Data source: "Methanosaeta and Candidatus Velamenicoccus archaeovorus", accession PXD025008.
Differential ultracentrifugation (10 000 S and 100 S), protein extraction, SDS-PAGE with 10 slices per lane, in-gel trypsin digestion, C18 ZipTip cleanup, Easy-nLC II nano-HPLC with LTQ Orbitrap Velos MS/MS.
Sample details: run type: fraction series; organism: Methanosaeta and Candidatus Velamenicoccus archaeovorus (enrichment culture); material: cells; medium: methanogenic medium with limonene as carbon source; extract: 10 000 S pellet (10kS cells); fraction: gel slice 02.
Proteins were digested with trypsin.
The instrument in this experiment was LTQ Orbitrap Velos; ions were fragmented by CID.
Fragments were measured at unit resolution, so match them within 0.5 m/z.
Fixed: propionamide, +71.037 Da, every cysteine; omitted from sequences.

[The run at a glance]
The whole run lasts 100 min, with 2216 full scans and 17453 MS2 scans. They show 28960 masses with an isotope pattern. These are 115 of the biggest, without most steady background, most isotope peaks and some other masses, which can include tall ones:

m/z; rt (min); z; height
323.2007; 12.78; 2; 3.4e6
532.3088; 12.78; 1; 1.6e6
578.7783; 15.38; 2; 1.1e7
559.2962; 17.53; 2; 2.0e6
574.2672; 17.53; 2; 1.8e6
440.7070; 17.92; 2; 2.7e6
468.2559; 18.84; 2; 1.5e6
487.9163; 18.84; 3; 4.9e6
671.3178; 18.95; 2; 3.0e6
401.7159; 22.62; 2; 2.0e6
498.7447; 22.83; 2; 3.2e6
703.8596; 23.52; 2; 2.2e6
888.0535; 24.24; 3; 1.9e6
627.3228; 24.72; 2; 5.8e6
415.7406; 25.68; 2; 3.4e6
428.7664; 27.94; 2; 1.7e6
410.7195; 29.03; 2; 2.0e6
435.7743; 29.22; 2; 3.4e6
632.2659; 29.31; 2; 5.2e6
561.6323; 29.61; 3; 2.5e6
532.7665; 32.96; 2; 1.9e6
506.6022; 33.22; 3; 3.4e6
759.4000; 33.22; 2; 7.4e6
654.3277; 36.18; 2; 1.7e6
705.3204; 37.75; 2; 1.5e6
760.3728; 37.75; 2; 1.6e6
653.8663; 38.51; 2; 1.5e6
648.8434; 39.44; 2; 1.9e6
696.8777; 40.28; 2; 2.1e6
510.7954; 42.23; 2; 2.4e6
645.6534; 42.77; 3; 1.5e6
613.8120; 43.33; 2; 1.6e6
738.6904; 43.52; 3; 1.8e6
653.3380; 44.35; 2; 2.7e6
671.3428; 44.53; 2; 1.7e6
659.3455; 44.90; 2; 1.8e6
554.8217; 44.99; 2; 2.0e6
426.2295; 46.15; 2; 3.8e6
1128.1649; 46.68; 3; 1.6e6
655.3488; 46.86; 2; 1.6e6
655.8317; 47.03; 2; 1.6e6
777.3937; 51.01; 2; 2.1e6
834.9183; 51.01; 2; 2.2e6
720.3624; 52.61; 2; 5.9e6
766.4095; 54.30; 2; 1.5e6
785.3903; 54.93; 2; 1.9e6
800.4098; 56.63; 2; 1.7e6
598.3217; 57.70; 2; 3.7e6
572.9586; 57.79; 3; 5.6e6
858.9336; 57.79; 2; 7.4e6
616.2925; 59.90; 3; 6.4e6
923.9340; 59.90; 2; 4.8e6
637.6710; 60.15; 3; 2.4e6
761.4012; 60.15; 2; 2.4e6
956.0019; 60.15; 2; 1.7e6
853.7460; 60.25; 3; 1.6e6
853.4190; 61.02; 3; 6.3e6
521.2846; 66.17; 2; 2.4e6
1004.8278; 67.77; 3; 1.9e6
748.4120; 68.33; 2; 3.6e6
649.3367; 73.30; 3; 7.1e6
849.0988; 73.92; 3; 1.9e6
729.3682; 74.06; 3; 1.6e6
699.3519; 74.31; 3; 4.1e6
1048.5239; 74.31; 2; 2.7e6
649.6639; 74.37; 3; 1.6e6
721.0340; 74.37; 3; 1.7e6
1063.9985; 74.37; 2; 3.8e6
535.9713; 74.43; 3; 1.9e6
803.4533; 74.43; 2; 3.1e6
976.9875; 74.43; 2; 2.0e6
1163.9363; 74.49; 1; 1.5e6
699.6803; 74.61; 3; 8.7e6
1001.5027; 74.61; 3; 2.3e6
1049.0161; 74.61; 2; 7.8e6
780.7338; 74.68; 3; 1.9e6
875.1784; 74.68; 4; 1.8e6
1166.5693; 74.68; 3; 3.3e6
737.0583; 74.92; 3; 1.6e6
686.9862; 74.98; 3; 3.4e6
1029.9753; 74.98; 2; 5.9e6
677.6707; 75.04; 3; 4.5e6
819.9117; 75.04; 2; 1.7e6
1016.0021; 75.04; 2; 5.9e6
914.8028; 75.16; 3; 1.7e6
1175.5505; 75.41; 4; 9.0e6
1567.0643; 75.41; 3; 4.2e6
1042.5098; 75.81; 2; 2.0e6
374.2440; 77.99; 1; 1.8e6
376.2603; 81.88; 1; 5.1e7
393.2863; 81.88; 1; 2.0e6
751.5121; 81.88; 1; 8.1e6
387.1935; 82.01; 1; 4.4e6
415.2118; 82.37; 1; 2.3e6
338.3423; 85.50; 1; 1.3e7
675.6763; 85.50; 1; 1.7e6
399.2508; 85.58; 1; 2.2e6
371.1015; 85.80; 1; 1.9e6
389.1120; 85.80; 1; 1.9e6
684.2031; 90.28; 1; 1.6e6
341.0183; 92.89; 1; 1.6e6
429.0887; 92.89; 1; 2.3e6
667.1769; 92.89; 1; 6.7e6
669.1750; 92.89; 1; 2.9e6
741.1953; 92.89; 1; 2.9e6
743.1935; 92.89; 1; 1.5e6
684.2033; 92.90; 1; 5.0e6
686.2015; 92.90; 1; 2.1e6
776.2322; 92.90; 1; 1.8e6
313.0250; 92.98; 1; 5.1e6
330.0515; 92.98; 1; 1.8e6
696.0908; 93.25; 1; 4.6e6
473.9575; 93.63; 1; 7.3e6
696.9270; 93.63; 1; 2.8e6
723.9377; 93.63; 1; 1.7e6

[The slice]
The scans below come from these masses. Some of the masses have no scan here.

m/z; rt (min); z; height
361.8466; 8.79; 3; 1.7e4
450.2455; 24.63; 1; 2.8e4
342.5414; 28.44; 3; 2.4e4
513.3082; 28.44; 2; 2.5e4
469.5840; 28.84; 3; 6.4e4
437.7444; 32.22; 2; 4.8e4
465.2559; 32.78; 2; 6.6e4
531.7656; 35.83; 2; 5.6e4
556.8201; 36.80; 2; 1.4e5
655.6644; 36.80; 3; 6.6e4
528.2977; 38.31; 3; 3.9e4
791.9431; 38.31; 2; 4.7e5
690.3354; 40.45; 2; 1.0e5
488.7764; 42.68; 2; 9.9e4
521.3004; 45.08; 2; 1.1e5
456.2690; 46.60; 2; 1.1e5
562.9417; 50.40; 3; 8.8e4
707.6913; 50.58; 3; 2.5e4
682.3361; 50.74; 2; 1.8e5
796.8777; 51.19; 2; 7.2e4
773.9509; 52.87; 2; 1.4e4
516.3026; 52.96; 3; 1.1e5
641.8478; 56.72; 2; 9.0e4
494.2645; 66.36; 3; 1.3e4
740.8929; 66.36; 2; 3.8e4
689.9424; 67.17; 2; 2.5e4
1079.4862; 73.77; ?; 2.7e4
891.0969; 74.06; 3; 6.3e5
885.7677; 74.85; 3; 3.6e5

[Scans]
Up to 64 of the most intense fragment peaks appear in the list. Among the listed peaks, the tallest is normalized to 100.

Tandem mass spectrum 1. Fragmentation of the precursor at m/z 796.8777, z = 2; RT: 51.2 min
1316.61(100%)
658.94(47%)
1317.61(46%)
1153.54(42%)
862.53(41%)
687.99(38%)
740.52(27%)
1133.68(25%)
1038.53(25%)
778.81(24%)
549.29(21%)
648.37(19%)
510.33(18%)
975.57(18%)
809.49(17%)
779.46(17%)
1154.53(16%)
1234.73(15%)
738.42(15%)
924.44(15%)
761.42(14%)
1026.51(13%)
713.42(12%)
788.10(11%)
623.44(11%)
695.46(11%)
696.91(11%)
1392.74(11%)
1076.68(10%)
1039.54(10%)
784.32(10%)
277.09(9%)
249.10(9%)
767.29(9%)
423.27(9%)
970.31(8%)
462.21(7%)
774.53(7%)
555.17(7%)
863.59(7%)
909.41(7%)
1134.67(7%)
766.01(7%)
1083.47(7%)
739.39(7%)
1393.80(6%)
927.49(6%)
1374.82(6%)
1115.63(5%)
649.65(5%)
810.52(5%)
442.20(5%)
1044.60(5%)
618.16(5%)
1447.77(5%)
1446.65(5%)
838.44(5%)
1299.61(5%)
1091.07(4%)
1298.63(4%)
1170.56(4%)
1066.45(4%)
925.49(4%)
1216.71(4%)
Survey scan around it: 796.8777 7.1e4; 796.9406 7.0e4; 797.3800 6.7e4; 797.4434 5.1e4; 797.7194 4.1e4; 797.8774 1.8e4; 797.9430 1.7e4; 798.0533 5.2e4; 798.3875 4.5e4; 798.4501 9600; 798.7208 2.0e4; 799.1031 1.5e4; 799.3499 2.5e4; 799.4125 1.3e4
Assigned peaks: {"249.10": "a2", "277.09": "b2", "423.27": "y3", "510.33": "y4", "555.17": "b4", "623.44": "y5", "658.94": "y11^2", "738.42": "y6", "739.39": "y6 iso1", "740.52": "y12^2", "767.29": "b6-17", "784.32": "b6", "788.10": "prec-18^2", "809.49": "y7", "810.52": "y7 iso1", "838.44": "b7-17", "924.44": "y8", "925.49": "y8 iso1", "970.31": "b8", "1038.53": "y9", "1039.54": "y9 iso1", "1066.45": "b9-17", "1083.47": "b9", "1153.54": "y10", "1154.53": "y10 iso1", "1170.56": "b10", "1298.63": "y11-18", "1299.61": "y11-17", "1316.61": "y11", "1317.61": "y11 iso1", "1446.65": "b12", "1447.77": "b12 iso1"}
Candidates:
1. IYYDNDADLSYLK (confidence 0.99)

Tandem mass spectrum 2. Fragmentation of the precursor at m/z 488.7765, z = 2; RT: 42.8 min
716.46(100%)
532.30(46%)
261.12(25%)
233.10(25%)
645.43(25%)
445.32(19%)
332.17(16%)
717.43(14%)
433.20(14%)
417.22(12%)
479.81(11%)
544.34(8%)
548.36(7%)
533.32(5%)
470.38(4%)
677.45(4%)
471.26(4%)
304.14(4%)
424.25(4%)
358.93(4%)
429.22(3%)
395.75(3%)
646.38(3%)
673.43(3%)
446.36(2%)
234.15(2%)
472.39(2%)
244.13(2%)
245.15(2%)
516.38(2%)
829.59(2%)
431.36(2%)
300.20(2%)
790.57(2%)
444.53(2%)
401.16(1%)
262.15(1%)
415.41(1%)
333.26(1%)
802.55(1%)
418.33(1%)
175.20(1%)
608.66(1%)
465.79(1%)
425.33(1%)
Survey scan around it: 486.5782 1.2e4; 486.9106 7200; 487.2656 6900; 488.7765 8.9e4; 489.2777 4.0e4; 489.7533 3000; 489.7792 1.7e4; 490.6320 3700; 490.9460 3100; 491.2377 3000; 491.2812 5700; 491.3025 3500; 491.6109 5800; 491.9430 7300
Assigned peaks: {"233.10": "a2", "261.12": "b2", "304.14": "y2", "332.17": "b3", "358.93": "y6^2", "417.22": "a4", "433.20": "y3", "445.32": "b4", "446.36": "b4 iso1", "479.81": "prec-18^2", "532.30": "y4", "533.32": "y4 iso1", "544.34": "b5", "645.43": "y5", "646.38": "y5 iso1", "673.43": "b6", "716.46": "y6", "717.43": "y6 iso1"}
Candidates:
1. FLAIVEER (confidence 0.99)

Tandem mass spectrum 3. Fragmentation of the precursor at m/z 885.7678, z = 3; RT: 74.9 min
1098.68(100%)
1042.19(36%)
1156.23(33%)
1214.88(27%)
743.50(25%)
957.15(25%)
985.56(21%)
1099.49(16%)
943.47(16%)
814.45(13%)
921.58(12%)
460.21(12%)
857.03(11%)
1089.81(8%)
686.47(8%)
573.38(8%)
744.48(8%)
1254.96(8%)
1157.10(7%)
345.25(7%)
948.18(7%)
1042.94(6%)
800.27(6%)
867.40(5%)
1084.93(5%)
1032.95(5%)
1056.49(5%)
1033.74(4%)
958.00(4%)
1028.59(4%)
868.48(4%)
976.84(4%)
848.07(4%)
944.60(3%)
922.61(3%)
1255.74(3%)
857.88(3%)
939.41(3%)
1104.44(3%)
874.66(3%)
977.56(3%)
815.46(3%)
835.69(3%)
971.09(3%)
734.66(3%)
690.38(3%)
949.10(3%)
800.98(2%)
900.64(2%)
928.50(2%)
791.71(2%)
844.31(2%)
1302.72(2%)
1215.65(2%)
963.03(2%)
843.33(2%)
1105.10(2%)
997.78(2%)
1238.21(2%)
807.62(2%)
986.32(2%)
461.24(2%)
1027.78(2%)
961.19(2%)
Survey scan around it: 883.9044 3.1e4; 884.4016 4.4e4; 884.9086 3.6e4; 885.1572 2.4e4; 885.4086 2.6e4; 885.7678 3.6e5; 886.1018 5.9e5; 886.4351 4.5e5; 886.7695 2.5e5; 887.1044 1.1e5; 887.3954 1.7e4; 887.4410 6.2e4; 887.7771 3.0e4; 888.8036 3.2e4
Assigned peaks: {"345.25": "y3", "460.21": "y4", "461.24": "y4 iso1", "573.38": "y5", "686.47": "y6", "743.50": "y7", "744.48": "y7 iso1", "814.45": "y8", "815.46": "y8 iso1", "857.03": "b15^2", "921.58": "b16^2", "943.47": "y9", "944.60": "y9 iso1", "957.15": "b17^2", "985.56": "b18^2", "997.78": "y18^2", "1042.19": "b19^2", "1089.81": "b20-18^2", "1098.68": "b20^2", "1156.23": "b21^2", "1214.88": "y22^2", "1302.72": "y12"}
Candidates:
1. NIGYDVSDDKFVDMLEAGIIDPTK (confidence 0.99)

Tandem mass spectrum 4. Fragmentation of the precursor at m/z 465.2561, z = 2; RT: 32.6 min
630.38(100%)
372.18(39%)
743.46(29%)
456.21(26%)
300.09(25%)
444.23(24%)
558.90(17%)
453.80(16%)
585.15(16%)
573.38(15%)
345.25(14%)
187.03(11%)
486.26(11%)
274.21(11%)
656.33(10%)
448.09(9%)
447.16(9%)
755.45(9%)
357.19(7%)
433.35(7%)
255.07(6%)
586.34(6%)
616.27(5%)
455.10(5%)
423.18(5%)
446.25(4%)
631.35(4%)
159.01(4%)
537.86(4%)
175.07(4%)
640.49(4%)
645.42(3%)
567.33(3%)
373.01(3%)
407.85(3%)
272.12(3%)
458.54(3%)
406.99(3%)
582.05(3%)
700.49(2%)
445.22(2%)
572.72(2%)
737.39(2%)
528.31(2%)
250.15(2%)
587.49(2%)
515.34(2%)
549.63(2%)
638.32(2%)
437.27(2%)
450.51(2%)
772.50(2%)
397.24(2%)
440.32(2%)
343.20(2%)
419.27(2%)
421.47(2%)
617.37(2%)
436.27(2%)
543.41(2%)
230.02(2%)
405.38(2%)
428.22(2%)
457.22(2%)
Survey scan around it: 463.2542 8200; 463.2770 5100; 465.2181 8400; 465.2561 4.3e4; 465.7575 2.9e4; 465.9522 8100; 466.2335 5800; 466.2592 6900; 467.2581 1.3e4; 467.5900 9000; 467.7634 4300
Assigned peaks: {"159.01": "a2", "175.07": "y1", "187.03": "b2", "272.12": "a3", "274.21": "y2", "300.09": "b3", "345.25": "y3", "357.19": "b4", "372.18": "y7^2", "407.85": "y8^2", "444.23": "y4", "445.22": "y4 iso1", "456.21": "prec-18^2", "486.26": "b5", "567.33": "b6-18", "573.38": "y5", "630.38": "y6", "631.35": "y6 iso1", "638.32": "b7-18", "656.33": "b7", "737.39": "b8-18", "743.46": "y7", "755.45": "b8"}
Candidates:
1. DALGEVAVR (confidence 0.99)

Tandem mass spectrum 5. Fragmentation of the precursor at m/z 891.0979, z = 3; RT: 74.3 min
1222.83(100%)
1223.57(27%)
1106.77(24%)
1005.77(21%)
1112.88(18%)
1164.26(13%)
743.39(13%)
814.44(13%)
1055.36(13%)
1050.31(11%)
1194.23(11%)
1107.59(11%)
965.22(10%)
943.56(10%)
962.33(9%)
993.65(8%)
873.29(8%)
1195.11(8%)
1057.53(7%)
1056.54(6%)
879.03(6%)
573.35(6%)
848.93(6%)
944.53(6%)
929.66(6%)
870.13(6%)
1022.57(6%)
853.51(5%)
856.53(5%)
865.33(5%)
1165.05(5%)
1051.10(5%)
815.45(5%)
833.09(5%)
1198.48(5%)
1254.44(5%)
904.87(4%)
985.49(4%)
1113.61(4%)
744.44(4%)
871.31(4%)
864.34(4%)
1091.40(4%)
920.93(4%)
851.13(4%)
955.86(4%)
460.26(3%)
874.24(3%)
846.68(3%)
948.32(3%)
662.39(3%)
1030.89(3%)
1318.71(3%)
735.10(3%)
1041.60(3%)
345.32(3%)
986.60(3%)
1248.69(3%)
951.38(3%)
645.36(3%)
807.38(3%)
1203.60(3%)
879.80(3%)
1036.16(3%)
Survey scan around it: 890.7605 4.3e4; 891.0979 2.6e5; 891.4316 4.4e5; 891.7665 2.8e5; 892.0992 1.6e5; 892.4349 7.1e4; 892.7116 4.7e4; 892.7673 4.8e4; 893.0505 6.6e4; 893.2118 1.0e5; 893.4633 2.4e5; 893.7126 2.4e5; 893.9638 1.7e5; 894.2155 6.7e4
Compared with scan 3, this peptide measures about 15.99 Da heavier. Shared peaks include scan 3's y3, y4, y5, y7, y8 and y9. Moved by the same mass, divided by the ion's charge: scan 3's b17^2 to 965.22, b19^2 to 1050.31, b20^2 to 1106.77, b21^2 to 1164.26, y12 to 1318.71.
Assigned peaks: {"345.32": "y3", "460.26": "y4", "573.35": "y5", "645.36": "b6-17", "662.39": "b6", "743.39": "y7", "744.44": "y7 iso1", "814.44": "y8", "815.45": "y8 iso1", "864.34": "b8", "943.56": "y9", "944.53": "y9 iso1", "962.33": "b9-17 or y17^2", "965.22": "b17^2", "1005.77": "y18^2", "1050.31": "b19^2", "1055.36": "y19^2", "1106.77": "b20^2", "1112.88": "y20^2", "1164.26": "b21^2", "1194.23": "y21^2", "1203.60": "y11", "1222.83": "y22^2", "1318.71": "y12"}
Candidates:
1. NIGYDVSDDKFVDM[+15.9949]LEAGIIDPTK (confidence 0.99)

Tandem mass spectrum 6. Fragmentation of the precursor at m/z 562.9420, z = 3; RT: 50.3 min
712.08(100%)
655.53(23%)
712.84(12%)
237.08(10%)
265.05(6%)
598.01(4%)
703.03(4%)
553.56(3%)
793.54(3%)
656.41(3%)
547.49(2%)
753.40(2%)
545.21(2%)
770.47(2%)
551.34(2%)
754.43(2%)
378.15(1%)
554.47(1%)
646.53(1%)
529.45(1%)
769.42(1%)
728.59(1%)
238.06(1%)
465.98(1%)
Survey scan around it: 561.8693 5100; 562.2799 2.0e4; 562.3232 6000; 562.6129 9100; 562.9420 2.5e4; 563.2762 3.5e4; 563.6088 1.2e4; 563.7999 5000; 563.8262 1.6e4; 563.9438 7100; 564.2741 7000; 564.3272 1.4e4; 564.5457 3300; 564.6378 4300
Assigned peaks: {"237.08": "a2", "265.05": "b2", "547.49": "y9^2", "598.01": "y10^2", "655.53": "y11^2", "703.03": "y12-18^2", "712.08": "y12^2"}
Candidates:
1. TYIDTYHLEAASFR (confidence 0.99)

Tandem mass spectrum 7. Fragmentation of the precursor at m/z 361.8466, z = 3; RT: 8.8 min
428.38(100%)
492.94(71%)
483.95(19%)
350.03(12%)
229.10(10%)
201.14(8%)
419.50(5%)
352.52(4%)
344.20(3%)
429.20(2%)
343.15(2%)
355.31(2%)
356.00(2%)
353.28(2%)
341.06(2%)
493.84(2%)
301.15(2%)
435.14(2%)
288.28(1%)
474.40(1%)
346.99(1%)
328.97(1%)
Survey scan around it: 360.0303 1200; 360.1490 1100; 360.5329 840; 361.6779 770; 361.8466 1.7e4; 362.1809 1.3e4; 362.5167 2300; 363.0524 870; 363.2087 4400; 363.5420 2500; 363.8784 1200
Assigned peaks: {"201.14": "a2", "229.10": "b2", "428.38": "y6^2", "483.95": "y7-18^2", "492.94": "y7^2"}
Candidates:
1. VECNTYKR (confidence 0.90)

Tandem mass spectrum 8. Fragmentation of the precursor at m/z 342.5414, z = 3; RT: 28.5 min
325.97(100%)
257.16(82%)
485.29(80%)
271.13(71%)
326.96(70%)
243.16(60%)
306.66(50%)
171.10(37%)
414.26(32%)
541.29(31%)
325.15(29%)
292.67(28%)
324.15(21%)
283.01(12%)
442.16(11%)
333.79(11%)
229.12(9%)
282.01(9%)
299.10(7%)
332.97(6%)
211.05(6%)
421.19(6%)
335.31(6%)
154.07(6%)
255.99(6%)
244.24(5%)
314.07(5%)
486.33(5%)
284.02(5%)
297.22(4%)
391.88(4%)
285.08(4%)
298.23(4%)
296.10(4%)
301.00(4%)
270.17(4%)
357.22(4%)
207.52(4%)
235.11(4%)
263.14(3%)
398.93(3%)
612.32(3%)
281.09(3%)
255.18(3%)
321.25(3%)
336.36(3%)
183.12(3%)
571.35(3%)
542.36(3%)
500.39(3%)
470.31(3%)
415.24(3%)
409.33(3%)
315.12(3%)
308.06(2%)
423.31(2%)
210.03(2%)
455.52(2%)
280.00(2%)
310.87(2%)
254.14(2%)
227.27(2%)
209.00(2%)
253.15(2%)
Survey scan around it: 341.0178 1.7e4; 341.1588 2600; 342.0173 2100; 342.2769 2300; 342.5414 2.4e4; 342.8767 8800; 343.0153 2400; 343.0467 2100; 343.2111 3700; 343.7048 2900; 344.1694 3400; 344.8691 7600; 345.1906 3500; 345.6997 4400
Assigned peaks: {"243.16": "y5^2", "271.13": "b5^2", "292.67": "y6^2", "306.66": "b6^2", "357.22": "y3", "414.26": "y4", "415.24": "y4 iso1", "442.16": "b4", "485.29": "y5", "486.33": "y5 iso1", "541.29": "b5", "542.36": "b5 iso1", "612.32": "b6"}
Candidates:
1. GRDLVAGLPK (confidence 0.99)

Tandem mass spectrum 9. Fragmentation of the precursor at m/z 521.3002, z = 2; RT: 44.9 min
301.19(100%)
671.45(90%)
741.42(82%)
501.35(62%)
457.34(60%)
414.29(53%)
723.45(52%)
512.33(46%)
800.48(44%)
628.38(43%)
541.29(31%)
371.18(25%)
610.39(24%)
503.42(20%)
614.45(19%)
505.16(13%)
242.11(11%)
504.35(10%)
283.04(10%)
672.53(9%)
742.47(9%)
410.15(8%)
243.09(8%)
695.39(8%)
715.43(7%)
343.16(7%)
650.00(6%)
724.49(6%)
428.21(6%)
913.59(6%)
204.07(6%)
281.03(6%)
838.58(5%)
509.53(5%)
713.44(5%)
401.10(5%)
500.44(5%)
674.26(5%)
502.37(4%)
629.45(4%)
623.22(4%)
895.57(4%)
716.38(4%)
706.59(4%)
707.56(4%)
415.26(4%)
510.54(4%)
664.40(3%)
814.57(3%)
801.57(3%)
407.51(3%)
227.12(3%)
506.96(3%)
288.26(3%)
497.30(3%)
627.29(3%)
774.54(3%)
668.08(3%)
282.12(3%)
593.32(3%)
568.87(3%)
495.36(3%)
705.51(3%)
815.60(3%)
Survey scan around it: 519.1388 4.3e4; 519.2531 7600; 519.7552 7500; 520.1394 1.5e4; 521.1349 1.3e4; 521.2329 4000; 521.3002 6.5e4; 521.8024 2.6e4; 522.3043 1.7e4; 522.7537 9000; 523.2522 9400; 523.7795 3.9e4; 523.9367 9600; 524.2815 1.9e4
Assigned peaks: {"204.07": "y2", "242.11": "b3", "301.19": "y3", "343.16": "a4", "371.18": "b4", "410.15": "b5-18", "414.29": "y4", "415.26": "y4 iso1", "428.21": "b5", "457.34": "y9^2", "501.35": "y5", "502.37": "y5 iso1", "512.33": "prec-18^2", "541.29": "b6", "610.39": "b7-18", "614.45": "y6", "628.38": "b7", "629.45": "b7 iso1", "671.45": "y7", "672.53": "y7 iso1", "713.44": "a8", "723.45": "b8-18", "724.49": "b8-18 iso1", "741.42": "b8", "742.47": "b8 iso1", "800.48": "y8", "801.57": "y8 iso1", "838.58": "b9", "913.59": "y9"}
Candidates:
1. GALEGLSLPGK (confidence 0.99)

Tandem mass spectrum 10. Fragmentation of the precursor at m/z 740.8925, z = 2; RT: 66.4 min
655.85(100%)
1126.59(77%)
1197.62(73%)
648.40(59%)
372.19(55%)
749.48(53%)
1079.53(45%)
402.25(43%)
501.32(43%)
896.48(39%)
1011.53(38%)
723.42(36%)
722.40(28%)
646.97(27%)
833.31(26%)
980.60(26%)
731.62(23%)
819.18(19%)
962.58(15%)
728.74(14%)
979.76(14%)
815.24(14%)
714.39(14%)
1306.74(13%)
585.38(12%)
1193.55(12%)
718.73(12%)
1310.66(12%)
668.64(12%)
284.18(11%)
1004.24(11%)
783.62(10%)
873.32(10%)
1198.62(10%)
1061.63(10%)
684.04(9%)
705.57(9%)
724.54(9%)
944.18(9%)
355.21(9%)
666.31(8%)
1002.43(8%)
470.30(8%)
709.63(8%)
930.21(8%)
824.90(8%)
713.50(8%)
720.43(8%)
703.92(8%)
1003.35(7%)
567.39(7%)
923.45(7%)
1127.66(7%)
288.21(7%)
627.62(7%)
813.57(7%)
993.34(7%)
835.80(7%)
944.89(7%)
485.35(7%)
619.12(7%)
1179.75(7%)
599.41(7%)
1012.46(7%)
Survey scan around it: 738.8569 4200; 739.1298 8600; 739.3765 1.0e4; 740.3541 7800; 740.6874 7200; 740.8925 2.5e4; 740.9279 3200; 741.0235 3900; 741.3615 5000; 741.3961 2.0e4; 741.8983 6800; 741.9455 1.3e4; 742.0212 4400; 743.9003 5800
Assigned peaks: {"284.18": "b3", "288.21": "y2", "355.21": "b4", "402.25": "y3", "470.30": "b5", "501.32": "y4", "567.39": "b6-18", "585.38": "b6", "599.41": "y10^2", "646.97": "y11-18^2", "648.40": "y5", "655.85": "y11^2", "705.57": "y12^2", "714.39": "b7-18", "749.48": "y6", "833.31": "b8", "896.48": "y7", "962.58": "b9-18", "980.60": "b9", "1011.53": "y8", "1012.46": "y8 iso1", "1061.63": "b10-18", "1079.53": "b10", "1126.59": "y9", "1127.66": "y9 iso1", "1193.55": "b11", "1197.62": "y10", "1198.62": "y10 iso1", "1306.74": "b12", "1310.66": "y11"}
Candidates:
1. AVIADDFTFVNLR (confidence 0.99)

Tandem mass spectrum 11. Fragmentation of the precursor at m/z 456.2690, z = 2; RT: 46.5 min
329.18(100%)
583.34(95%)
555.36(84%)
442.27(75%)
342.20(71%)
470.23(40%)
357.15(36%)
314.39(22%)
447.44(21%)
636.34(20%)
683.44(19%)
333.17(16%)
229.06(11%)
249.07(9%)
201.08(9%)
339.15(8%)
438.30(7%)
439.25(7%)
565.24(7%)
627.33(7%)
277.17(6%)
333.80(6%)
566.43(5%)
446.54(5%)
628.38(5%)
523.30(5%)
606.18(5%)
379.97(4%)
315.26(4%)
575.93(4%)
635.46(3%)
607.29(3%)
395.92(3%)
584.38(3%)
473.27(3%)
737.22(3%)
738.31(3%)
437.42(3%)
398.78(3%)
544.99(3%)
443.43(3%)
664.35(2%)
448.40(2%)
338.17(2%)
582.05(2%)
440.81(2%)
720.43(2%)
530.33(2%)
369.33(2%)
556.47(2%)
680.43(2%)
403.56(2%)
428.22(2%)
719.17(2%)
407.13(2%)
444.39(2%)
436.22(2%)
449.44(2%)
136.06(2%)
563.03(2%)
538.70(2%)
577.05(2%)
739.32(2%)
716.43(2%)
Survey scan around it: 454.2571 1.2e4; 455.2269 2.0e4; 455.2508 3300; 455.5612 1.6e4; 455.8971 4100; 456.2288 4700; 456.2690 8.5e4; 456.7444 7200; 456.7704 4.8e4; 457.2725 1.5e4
Assigned peaks: {"201.08": "a2", "229.06": "b2", "329.18": "y3 or a3", "339.15": "b3-18", "342.20": "y6^2", "357.15": "b3", "398.78": "y7^2", "442.27": "y4", "443.43": "y4 iso1", "447.44": "prec-18^2", "470.23": "b4", "555.36": "y5", "556.47": "y5 iso1", "565.24": "b5-18", "583.34": "b5", "584.38": "b5 iso1", "680.43": "b6", "683.44": "y6", "720.43": "b7-17"}
Candidates:
1. DLQLLPGR (confidence 0.99)

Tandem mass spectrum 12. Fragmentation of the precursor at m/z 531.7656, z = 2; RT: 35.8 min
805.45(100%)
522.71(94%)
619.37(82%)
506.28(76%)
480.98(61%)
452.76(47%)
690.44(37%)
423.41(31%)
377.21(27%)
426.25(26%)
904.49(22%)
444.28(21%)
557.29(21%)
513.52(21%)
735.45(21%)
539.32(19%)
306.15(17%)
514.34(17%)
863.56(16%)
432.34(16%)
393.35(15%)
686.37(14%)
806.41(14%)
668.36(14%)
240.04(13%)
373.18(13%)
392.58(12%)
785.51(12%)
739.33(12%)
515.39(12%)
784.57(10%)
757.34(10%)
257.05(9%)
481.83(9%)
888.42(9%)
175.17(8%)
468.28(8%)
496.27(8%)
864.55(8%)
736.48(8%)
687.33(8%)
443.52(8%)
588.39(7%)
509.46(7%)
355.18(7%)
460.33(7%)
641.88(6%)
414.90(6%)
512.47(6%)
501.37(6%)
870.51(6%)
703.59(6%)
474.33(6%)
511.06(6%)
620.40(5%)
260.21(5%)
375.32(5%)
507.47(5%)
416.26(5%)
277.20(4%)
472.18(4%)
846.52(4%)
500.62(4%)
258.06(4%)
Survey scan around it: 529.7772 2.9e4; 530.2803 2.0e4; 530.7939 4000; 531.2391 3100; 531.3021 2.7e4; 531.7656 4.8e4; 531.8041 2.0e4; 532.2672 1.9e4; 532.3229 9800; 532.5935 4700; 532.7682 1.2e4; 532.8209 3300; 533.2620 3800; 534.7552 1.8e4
Assigned peaks: {"175.17": "y1", "306.15": "y2", "355.18": "b4-18", "373.18": "b4", "377.21": "y3", "416.26": "a5", "426.25": "b5-18", "444.28": "b5", "452.76": "y8^2", "496.27": "y9^2", "506.28": "y4", "507.47": "y4 iso1", "522.71": "prec-18^2", "539.32": "b6-18", "557.29": "b6", "619.37": "y5", "620.40": "y5 iso1", "668.36": "b7-18", "686.37": "b7", "687.33": "b7 iso1", "690.44": "y6", "739.33": "b8-18", "757.34": "b8", "805.45": "y7", "806.41": "y7 iso1", "870.51": "b9-18", "888.42": "b9", "904.49": "y8"}
Candidates:
1. ASVDAIEAMR (confidence 0.99)

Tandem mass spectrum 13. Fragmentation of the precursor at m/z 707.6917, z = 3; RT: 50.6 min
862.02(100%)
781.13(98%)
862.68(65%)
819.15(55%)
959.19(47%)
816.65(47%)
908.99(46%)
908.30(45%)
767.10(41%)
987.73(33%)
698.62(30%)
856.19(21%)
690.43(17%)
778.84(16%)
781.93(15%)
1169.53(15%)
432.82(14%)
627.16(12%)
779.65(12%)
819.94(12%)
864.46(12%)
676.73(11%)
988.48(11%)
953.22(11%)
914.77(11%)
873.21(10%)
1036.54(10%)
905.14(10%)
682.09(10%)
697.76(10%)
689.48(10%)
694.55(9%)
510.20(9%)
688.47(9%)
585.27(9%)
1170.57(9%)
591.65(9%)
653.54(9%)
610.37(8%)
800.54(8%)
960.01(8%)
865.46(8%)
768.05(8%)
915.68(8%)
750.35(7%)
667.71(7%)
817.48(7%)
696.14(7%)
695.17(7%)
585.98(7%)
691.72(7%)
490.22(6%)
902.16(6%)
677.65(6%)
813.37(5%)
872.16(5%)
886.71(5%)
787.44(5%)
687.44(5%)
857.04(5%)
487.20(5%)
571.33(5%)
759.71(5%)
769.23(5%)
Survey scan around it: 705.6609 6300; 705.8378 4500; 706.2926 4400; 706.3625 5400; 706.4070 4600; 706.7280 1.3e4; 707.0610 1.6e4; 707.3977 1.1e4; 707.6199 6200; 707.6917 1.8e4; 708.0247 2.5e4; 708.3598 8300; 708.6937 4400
Assigned peaks: {"432.82": "y7^2", "490.22": "b5", "510.20": "y4", "571.33": "b6-18", "688.47": "b7", "750.35": "y6-17", "767.10": "y14^2", "787.44": "b8", "816.65": "y15^2", "864.46": "y7", "865.46": "y7 iso1", "873.21": "y16^2", "959.19": "y18^2", "987.73": "y19^2", "988.48": "b19^2", "1036.54": "y9"}
Candidates:
1. FGN[+0.9840]GLVVVVQAGDPQEPHEK (confidence 0.85)
2. none of these (confidence 0.15)

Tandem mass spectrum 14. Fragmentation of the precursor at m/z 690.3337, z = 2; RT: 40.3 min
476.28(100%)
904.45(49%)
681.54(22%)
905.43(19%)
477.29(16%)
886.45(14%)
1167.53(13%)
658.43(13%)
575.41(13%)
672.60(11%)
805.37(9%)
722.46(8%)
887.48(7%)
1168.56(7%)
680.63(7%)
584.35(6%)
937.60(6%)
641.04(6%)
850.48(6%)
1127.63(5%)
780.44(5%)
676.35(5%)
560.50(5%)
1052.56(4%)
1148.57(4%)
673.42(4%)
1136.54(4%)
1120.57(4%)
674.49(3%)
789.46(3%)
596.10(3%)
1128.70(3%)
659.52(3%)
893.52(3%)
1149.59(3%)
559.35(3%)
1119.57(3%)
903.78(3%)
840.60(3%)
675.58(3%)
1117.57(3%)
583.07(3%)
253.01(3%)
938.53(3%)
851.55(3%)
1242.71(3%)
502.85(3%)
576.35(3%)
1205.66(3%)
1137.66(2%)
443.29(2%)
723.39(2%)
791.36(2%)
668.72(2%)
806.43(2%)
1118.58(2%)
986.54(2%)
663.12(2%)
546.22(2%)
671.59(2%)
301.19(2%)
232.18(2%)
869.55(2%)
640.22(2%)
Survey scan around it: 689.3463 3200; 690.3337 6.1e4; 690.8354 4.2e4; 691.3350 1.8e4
Assigned peaks: {"232.18": "y2", "443.29": "b4", "476.28": "y4", "477.29": "y4 iso1", "575.41": "y5", "576.35": "y5 iso1", "584.35": "y10^2", "658.43": "b6", "659.52": "b6 iso1", "681.54": "prec-18^2", "722.46": "y6", "723.39": "y6 iso1", "805.37": "b7", "806.43": "b7 iso1", "850.48": "y7", "851.55": "y7 iso1", "886.45": "b8-18", "904.45": "b8", "905.43": "b8 iso1", "937.60": "y8", "938.53": "y8 iso1", "1052.56": "y9", "1120.57": "a10", "1148.57": "b10", "1167.53": "y10", "1168.56": "y10 iso1", "1205.66": "b11"}
Candidates:
1. VLDDSQM[+15.9949]VPFGR (confidence 0.99)

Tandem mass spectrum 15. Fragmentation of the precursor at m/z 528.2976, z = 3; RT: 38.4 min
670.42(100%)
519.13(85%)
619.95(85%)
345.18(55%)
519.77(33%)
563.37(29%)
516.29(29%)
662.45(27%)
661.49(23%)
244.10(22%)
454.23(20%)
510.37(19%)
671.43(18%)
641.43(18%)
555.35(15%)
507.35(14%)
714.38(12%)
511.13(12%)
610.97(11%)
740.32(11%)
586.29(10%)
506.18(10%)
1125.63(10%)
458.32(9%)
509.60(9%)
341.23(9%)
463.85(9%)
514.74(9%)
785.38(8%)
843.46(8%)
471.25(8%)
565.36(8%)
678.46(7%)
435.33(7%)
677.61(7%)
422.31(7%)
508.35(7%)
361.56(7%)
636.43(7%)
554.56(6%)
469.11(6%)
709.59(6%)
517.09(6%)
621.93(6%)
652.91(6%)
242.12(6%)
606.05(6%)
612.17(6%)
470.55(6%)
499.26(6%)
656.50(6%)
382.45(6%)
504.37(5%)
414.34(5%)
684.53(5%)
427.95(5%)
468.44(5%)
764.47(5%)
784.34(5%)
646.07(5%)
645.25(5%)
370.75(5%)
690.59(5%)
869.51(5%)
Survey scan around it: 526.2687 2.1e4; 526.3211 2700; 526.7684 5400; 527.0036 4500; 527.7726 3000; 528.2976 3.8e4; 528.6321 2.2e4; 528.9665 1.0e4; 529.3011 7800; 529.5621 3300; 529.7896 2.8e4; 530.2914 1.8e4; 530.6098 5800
Assigned peaks: {"242.12": "b2", "244.10": "y2", "341.23": "b3", "345.18": "y3", "370.75": "b7^2", "422.31": "y7^2", "435.33": "b8^2", "454.23": "b4", "458.32": "y4", "499.26": "b9^2", "514.74": "y9^2", "555.35": "b5", "563.37": "b10^2", "565.36": "y10^2", "586.29": "y5", "610.97": "b11-18^2", "619.95": "b11^2", "621.93": "y11^2", "661.49": "b12-18^2", "662.45": "y12-18^2", "670.42": "b12^2", "714.38": "y6", "740.32": "b7", "843.46": "y7", "869.51": "b8", "1125.63": "b10"}
Candidates:
1. IQVLTGQEQQLTPK (confidence 0.99)

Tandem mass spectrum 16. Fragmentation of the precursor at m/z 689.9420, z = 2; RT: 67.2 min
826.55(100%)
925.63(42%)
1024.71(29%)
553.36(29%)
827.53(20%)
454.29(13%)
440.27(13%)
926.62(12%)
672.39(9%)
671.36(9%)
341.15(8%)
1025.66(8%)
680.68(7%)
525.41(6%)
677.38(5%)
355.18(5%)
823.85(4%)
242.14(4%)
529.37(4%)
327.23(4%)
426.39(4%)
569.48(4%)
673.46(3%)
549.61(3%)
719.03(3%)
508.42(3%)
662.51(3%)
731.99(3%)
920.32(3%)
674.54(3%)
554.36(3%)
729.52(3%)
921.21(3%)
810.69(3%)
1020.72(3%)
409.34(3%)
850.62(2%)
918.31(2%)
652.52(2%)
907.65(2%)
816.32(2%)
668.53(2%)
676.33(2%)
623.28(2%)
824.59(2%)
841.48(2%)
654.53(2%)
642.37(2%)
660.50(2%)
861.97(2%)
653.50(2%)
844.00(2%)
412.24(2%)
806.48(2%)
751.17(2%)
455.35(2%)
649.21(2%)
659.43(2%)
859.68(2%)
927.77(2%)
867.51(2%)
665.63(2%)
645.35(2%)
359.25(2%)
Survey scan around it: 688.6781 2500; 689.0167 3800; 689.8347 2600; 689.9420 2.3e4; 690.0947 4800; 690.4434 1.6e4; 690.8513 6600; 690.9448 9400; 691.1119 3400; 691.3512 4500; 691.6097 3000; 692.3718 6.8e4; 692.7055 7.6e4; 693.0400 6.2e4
Assigned peaks: {"242.14": "b3", "327.23": "a4", "341.15": "y3-18", "355.18": "b4", "359.25": "y3", "426.39": "a5", "454.29": "b5", "525.41": "a6", "529.37": "y5", "553.36": "b6", "554.36": "b6 iso1", "642.37": "y6", "729.52": "y7", "826.55": "y8", "827.53": "y8 iso1", "850.62": "b9", "925.63": "y9", "926.62": "y9 iso1", "1020.72": "b11", "1024.71": "y10", "1025.66": "y10 iso1"}
Candidates:
1. IGAIVVPSLGIALR (confidence 0.99)

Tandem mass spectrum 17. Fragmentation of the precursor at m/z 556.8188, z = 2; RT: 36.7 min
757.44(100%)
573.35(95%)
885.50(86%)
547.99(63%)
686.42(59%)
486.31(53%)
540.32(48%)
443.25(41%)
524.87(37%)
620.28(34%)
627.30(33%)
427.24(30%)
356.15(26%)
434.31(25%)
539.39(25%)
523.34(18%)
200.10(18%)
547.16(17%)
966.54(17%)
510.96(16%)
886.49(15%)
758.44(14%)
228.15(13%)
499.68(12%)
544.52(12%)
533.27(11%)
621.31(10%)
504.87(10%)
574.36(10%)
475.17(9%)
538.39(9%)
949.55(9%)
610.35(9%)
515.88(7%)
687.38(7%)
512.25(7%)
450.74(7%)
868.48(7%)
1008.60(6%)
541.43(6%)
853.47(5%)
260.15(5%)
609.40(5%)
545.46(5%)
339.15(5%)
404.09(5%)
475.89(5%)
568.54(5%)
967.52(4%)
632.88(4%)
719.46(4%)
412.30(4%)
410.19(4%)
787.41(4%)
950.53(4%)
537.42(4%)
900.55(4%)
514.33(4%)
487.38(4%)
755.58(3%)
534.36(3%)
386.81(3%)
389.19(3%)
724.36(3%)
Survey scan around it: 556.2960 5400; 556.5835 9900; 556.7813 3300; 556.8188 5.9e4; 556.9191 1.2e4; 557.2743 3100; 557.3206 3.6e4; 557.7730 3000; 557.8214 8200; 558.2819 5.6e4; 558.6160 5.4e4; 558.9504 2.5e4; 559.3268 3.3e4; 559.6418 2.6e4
Assigned peaks: {"200.10": "a2", "228.15": "b2", "260.15": "y2", "339.15": "b3-17", "356.15": "b3", "389.19": "y3", "410.19": "b4-17", "427.24": "b4", "434.31": "y8-18^2", "443.25": "y8^2", "486.31": "y4", "487.38": "y4 iso1", "523.34": "b5-17", "540.32": "b5", "541.43": "b5 iso1", "547.99": "prec-18^2", "573.35": "y5", "574.36": "y5 iso1", "609.40": "b6-18", "610.35": "b6-17", "627.30": "b6", "686.42": "y6", "687.38": "y6 iso1", "724.36": "b7", "757.44": "y7", "758.44": "y7 iso1", "853.47": "b8", "868.48": "y8-17", "885.50": "y8", "886.49": "y8 iso1", "949.55": "b9-17", "950.53": "b9-17 iso1", "966.54": "b9", "967.52": "b9 iso1"}
Candidates:
1. NLQALSPEIK (confidence 0.99)

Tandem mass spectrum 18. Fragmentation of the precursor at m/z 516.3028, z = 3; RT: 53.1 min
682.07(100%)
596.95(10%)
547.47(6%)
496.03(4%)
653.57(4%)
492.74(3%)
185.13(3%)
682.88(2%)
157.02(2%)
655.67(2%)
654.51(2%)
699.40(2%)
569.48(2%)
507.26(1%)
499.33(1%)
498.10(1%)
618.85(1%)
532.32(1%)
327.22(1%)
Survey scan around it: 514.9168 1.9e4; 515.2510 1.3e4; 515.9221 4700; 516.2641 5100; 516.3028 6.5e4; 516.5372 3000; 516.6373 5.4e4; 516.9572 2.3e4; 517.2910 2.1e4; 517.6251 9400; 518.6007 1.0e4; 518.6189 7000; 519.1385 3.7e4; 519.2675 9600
Assigned peaks: {"185.13": "b2", "492.74": "y13^3", "547.47": "y9^2", "596.95": "y10^2", "653.57": "y11^2", "682.07": "y12^2"}
Candidates:
1. ALGIVPHEDTLLLR (confidence 0.90)

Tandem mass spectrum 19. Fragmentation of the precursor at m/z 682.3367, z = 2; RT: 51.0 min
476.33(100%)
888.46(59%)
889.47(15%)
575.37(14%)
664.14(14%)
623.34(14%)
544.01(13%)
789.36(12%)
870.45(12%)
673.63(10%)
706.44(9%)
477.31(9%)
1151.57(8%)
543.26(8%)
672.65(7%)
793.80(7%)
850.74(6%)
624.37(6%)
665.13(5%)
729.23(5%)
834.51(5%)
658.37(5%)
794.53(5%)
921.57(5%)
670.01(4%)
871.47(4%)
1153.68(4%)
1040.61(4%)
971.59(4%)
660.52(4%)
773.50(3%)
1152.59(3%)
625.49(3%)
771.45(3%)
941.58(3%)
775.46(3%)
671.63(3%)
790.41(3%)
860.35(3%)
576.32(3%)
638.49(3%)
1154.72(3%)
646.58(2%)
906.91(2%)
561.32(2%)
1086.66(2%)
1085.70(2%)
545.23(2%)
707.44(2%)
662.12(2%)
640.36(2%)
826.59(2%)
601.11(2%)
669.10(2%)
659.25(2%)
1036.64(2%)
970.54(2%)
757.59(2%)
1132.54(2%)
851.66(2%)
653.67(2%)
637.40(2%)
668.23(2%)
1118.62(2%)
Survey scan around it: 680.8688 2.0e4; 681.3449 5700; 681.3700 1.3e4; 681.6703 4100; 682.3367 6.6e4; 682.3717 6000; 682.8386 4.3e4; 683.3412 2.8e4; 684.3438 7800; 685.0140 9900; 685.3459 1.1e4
Relative to scan 14, the neutral mass is about 15.99 Da lighter. Recurring here: scan 14's b6, y4 and y5. Shifted by that mass: that scan's b7 to 789.36, b8 to 888.46, b10 to 1132.54, y6 to 706.44, y7 to 834.51.
Assigned peaks: {"476.33": "y4", "477.31": "y4 iso1", "575.37": "y5", "640.36": "b6-18", "658.37": "b6", "659.25": "b6 iso1", "673.63": "prec-18^2", "706.44": "y6", "707.44": "y6 iso1", "771.45": "b7-18", "789.36": "b7", "790.41": "b7 iso1", "834.51": "y7", "870.45": "b8-18", "888.46": "b8", "889.47": "b8 iso1", "921.57": "y8", "1132.54": "b10", "1151.57": "y10", "1152.59": "y10 iso1"}
Candidates:
1. VLDDSQMVPFGR (confidence 0.99)

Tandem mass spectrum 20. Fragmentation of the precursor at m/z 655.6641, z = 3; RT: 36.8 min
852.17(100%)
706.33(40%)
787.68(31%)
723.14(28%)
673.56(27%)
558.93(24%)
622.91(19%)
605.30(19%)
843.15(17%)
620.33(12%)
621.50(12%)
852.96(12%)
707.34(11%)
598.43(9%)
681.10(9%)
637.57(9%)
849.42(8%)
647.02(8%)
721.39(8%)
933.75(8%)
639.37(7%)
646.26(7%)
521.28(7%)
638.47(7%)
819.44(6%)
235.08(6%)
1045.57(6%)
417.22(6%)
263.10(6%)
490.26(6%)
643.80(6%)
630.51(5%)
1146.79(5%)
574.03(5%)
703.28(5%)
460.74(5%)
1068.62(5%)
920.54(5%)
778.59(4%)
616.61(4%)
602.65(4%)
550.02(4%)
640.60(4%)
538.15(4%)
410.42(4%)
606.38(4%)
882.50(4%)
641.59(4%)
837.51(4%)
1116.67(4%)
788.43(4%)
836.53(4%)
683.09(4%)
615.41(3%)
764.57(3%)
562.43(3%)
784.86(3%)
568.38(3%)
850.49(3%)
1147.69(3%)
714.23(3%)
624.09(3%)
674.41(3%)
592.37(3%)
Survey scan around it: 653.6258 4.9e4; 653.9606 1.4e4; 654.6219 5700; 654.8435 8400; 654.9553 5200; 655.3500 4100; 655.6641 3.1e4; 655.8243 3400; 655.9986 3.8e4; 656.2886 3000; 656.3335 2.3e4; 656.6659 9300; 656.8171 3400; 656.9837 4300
Assigned peaks: {"263.10": "b2", "460.74": "y8^2", "490.26": "y4", "521.28": "b4", "558.93": "y10^2", "574.03": "b10^2", "592.37": "a5", "605.30": "y5", "606.38": "y5 iso1", "620.33": "b5", "622.91": "y11^2 or y16^3", "630.51": "b11^2", "673.56": "y12^2", "681.10": "b12^2", "706.33": "y6", "707.34": "y6 iso1", "721.39": "b6", "723.14": "y13^2", "787.68": "y14^2", "819.44": "y7", "843.15": "y15-18^2", "849.42": "b7", "850.49": "b7 iso1", "852.17": "y15^2", "920.54": "y8", "933.75": "y16^2", "1045.57": "b9", "1116.67": "y10", "1146.79": "b10", "1147.69": "b10 iso1"}
Candidates:
1. VYEEVTKPVTITDDEAR (confidence 0.99)

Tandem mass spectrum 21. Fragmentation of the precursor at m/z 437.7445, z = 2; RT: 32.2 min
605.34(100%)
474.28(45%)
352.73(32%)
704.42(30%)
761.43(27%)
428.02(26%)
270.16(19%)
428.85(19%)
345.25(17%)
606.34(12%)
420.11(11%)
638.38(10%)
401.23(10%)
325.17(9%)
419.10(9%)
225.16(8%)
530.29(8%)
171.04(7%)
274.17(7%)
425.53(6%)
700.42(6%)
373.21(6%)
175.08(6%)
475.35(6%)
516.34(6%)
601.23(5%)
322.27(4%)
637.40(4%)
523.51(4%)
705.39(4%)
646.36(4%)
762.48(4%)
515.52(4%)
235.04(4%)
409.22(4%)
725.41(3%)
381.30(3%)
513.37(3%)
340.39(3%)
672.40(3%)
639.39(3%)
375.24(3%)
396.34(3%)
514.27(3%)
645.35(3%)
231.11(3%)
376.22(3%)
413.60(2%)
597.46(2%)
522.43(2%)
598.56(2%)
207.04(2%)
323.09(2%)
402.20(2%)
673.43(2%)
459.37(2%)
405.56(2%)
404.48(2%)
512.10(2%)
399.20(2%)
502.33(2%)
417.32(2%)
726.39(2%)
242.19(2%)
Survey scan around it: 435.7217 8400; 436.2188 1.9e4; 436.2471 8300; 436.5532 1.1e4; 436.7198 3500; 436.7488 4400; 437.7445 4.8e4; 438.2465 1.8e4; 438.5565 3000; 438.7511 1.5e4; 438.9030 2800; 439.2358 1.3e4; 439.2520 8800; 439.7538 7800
Assigned peaks: {"171.04": "b2", "175.08": "y1", "242.19": "a3", "270.16": "b3", "274.17": "y2", "345.25": "y3", "352.73": "y6^2", "401.23": "b4", "402.20": "b4 iso1", "474.28": "y4", "475.35": "y4 iso1", "502.33": "a5", "530.29": "b5", "601.23": "b6", "605.34": "y5", "606.34": "y5 iso1", "672.40": "a7", "700.42": "b7", "704.42": "y6", "705.39": "y6 iso1", "761.43": "y7", "762.48": "y7 iso1"}
Candidates:
1. LGVMEAVR (confidence 0.99)

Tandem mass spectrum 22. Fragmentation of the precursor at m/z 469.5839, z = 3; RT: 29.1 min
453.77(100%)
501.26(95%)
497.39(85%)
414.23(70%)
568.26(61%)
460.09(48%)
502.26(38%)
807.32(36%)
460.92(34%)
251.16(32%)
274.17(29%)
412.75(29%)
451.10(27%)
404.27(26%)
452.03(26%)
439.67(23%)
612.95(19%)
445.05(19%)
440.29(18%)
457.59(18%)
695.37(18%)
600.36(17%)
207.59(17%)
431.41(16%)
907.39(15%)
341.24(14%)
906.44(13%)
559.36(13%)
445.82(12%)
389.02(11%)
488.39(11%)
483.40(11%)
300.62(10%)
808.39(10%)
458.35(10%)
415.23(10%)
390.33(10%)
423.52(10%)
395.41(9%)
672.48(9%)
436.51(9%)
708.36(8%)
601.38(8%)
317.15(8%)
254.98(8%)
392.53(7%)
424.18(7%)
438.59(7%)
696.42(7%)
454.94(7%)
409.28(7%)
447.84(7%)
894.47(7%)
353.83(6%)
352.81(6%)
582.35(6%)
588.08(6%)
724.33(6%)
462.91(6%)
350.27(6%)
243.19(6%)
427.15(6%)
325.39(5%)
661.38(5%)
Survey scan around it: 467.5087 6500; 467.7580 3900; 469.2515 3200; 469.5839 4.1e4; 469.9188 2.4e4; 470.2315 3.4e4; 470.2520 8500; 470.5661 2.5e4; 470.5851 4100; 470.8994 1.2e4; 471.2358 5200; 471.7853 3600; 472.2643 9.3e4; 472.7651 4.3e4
Assigned peaks: {"207.59": "y4^2", "251.16": "y5^2", "300.62": "y6^2", "317.15": "y3", "350.27": "y7^2", "395.41": "b7-18^2", "404.27": "b7^2", "414.23": "y4", "415.23": "y4 iso1", "453.77": "b8^2", "488.39": "b9-18^2", "497.39": "b9^2", "501.26": "y5", "502.26": "y5 iso1", "582.35": "y6-18", "600.36": "y6", "601.38": "y6 iso1", "708.36": "b6", "807.32": "b7", "808.39": "b7 iso1", "906.44": "b8"}
Candidates:
1. NVHEIDVVSPAAR (confidence 0.90)

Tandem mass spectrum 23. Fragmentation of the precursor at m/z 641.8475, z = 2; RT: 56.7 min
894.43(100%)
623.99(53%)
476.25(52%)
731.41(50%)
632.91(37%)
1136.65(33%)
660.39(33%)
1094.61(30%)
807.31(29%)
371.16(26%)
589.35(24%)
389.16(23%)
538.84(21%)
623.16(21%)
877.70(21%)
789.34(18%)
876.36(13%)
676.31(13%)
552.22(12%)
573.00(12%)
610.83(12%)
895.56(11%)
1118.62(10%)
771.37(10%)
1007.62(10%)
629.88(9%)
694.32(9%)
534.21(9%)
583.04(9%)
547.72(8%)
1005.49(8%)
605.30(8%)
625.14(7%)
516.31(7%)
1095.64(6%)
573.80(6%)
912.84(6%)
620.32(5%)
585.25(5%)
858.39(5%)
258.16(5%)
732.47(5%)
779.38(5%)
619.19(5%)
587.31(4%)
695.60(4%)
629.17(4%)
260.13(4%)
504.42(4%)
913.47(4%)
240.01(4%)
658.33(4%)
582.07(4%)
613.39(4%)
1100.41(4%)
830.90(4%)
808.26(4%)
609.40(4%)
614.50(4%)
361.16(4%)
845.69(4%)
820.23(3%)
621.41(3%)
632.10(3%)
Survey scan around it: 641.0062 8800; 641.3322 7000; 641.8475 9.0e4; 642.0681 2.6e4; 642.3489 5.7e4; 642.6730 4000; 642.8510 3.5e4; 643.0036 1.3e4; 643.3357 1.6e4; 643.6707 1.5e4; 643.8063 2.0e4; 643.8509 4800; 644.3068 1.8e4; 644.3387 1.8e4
Assigned peaks: {"258.16": "b3-18", "260.13": "y2", "361.16": "a4", "371.16": "b4-18 or y3-18", "389.16": "b4 or y3", "476.25": "y4", "504.42": "y9^2", "534.21": "b5-18", "538.84": "y10-18^2", "552.22": "b5", "589.35": "y5", "605.30": "b6-18", "623.16": "b6", "632.91": "prec-18^2", "660.39": "y6", "676.31": "b7-18", "694.32": "b7", "731.41": "y7", "732.47": "y7 iso1", "779.38": "a8", "789.34": "b8-18", "807.31": "b8", "808.26": "b8 iso1", "876.36": "b9-18 or y8-18", "894.43": "y8", "895.56": "y8 iso1", "1005.49": "b10-18", "1007.62": "y9", "1094.61": "y10", "1095.64": "y10 iso1", "1118.62": "b11-18", "1136.65": "b11"}
Candidates:
1. STSLYAALSEIK (confidence 0.99)

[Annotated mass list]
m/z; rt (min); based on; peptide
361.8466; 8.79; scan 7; VECNTYKR
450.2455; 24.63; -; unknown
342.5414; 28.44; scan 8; GRDLVAGLPK
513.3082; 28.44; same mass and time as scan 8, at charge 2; GRDLVAGLPK
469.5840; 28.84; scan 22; NVHEIDVVSPAAR
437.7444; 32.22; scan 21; LGVMEAVR
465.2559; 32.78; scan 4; DALGEVAVR
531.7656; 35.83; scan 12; ASVDAIEAMR
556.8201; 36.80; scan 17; NLQALSPEIK
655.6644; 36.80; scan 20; VYEEVTKPVTITDDEAR
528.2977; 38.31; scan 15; IQVLTGQEQQLTPK
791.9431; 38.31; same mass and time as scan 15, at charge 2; IQVLTGQEQQLTPK
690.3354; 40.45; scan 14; VLDDSQM[+15.9949]VPFGR
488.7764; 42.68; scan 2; FLAIVEER
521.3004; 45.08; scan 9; GALEGLSLPGK
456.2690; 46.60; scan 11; DLQLLPGR
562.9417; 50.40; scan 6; TYIDTYHLEAASFR
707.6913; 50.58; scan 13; FGN[+0.9840]GLVVVVQAGDPQEPHEK
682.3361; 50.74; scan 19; VLDDSQMVPFGR
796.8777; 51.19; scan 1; IYYDNDADLSYLK
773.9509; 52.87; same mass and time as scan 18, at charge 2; ALGIVPHEDTLLLR
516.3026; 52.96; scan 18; ALGIVPHEDTLLLR
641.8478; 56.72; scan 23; STSLYAALSEIK
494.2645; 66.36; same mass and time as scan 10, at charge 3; AVIADDFTFVNLR
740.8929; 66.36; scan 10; AVIADDFTFVNLR
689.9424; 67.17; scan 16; IGAIVVPSLGIALR
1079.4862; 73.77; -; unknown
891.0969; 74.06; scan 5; NIGYDVSDDKFVDM[+15.9949]LEAGIIDPTK
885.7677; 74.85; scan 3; NIGYDVSDDKFVDMLEAGIIDPTK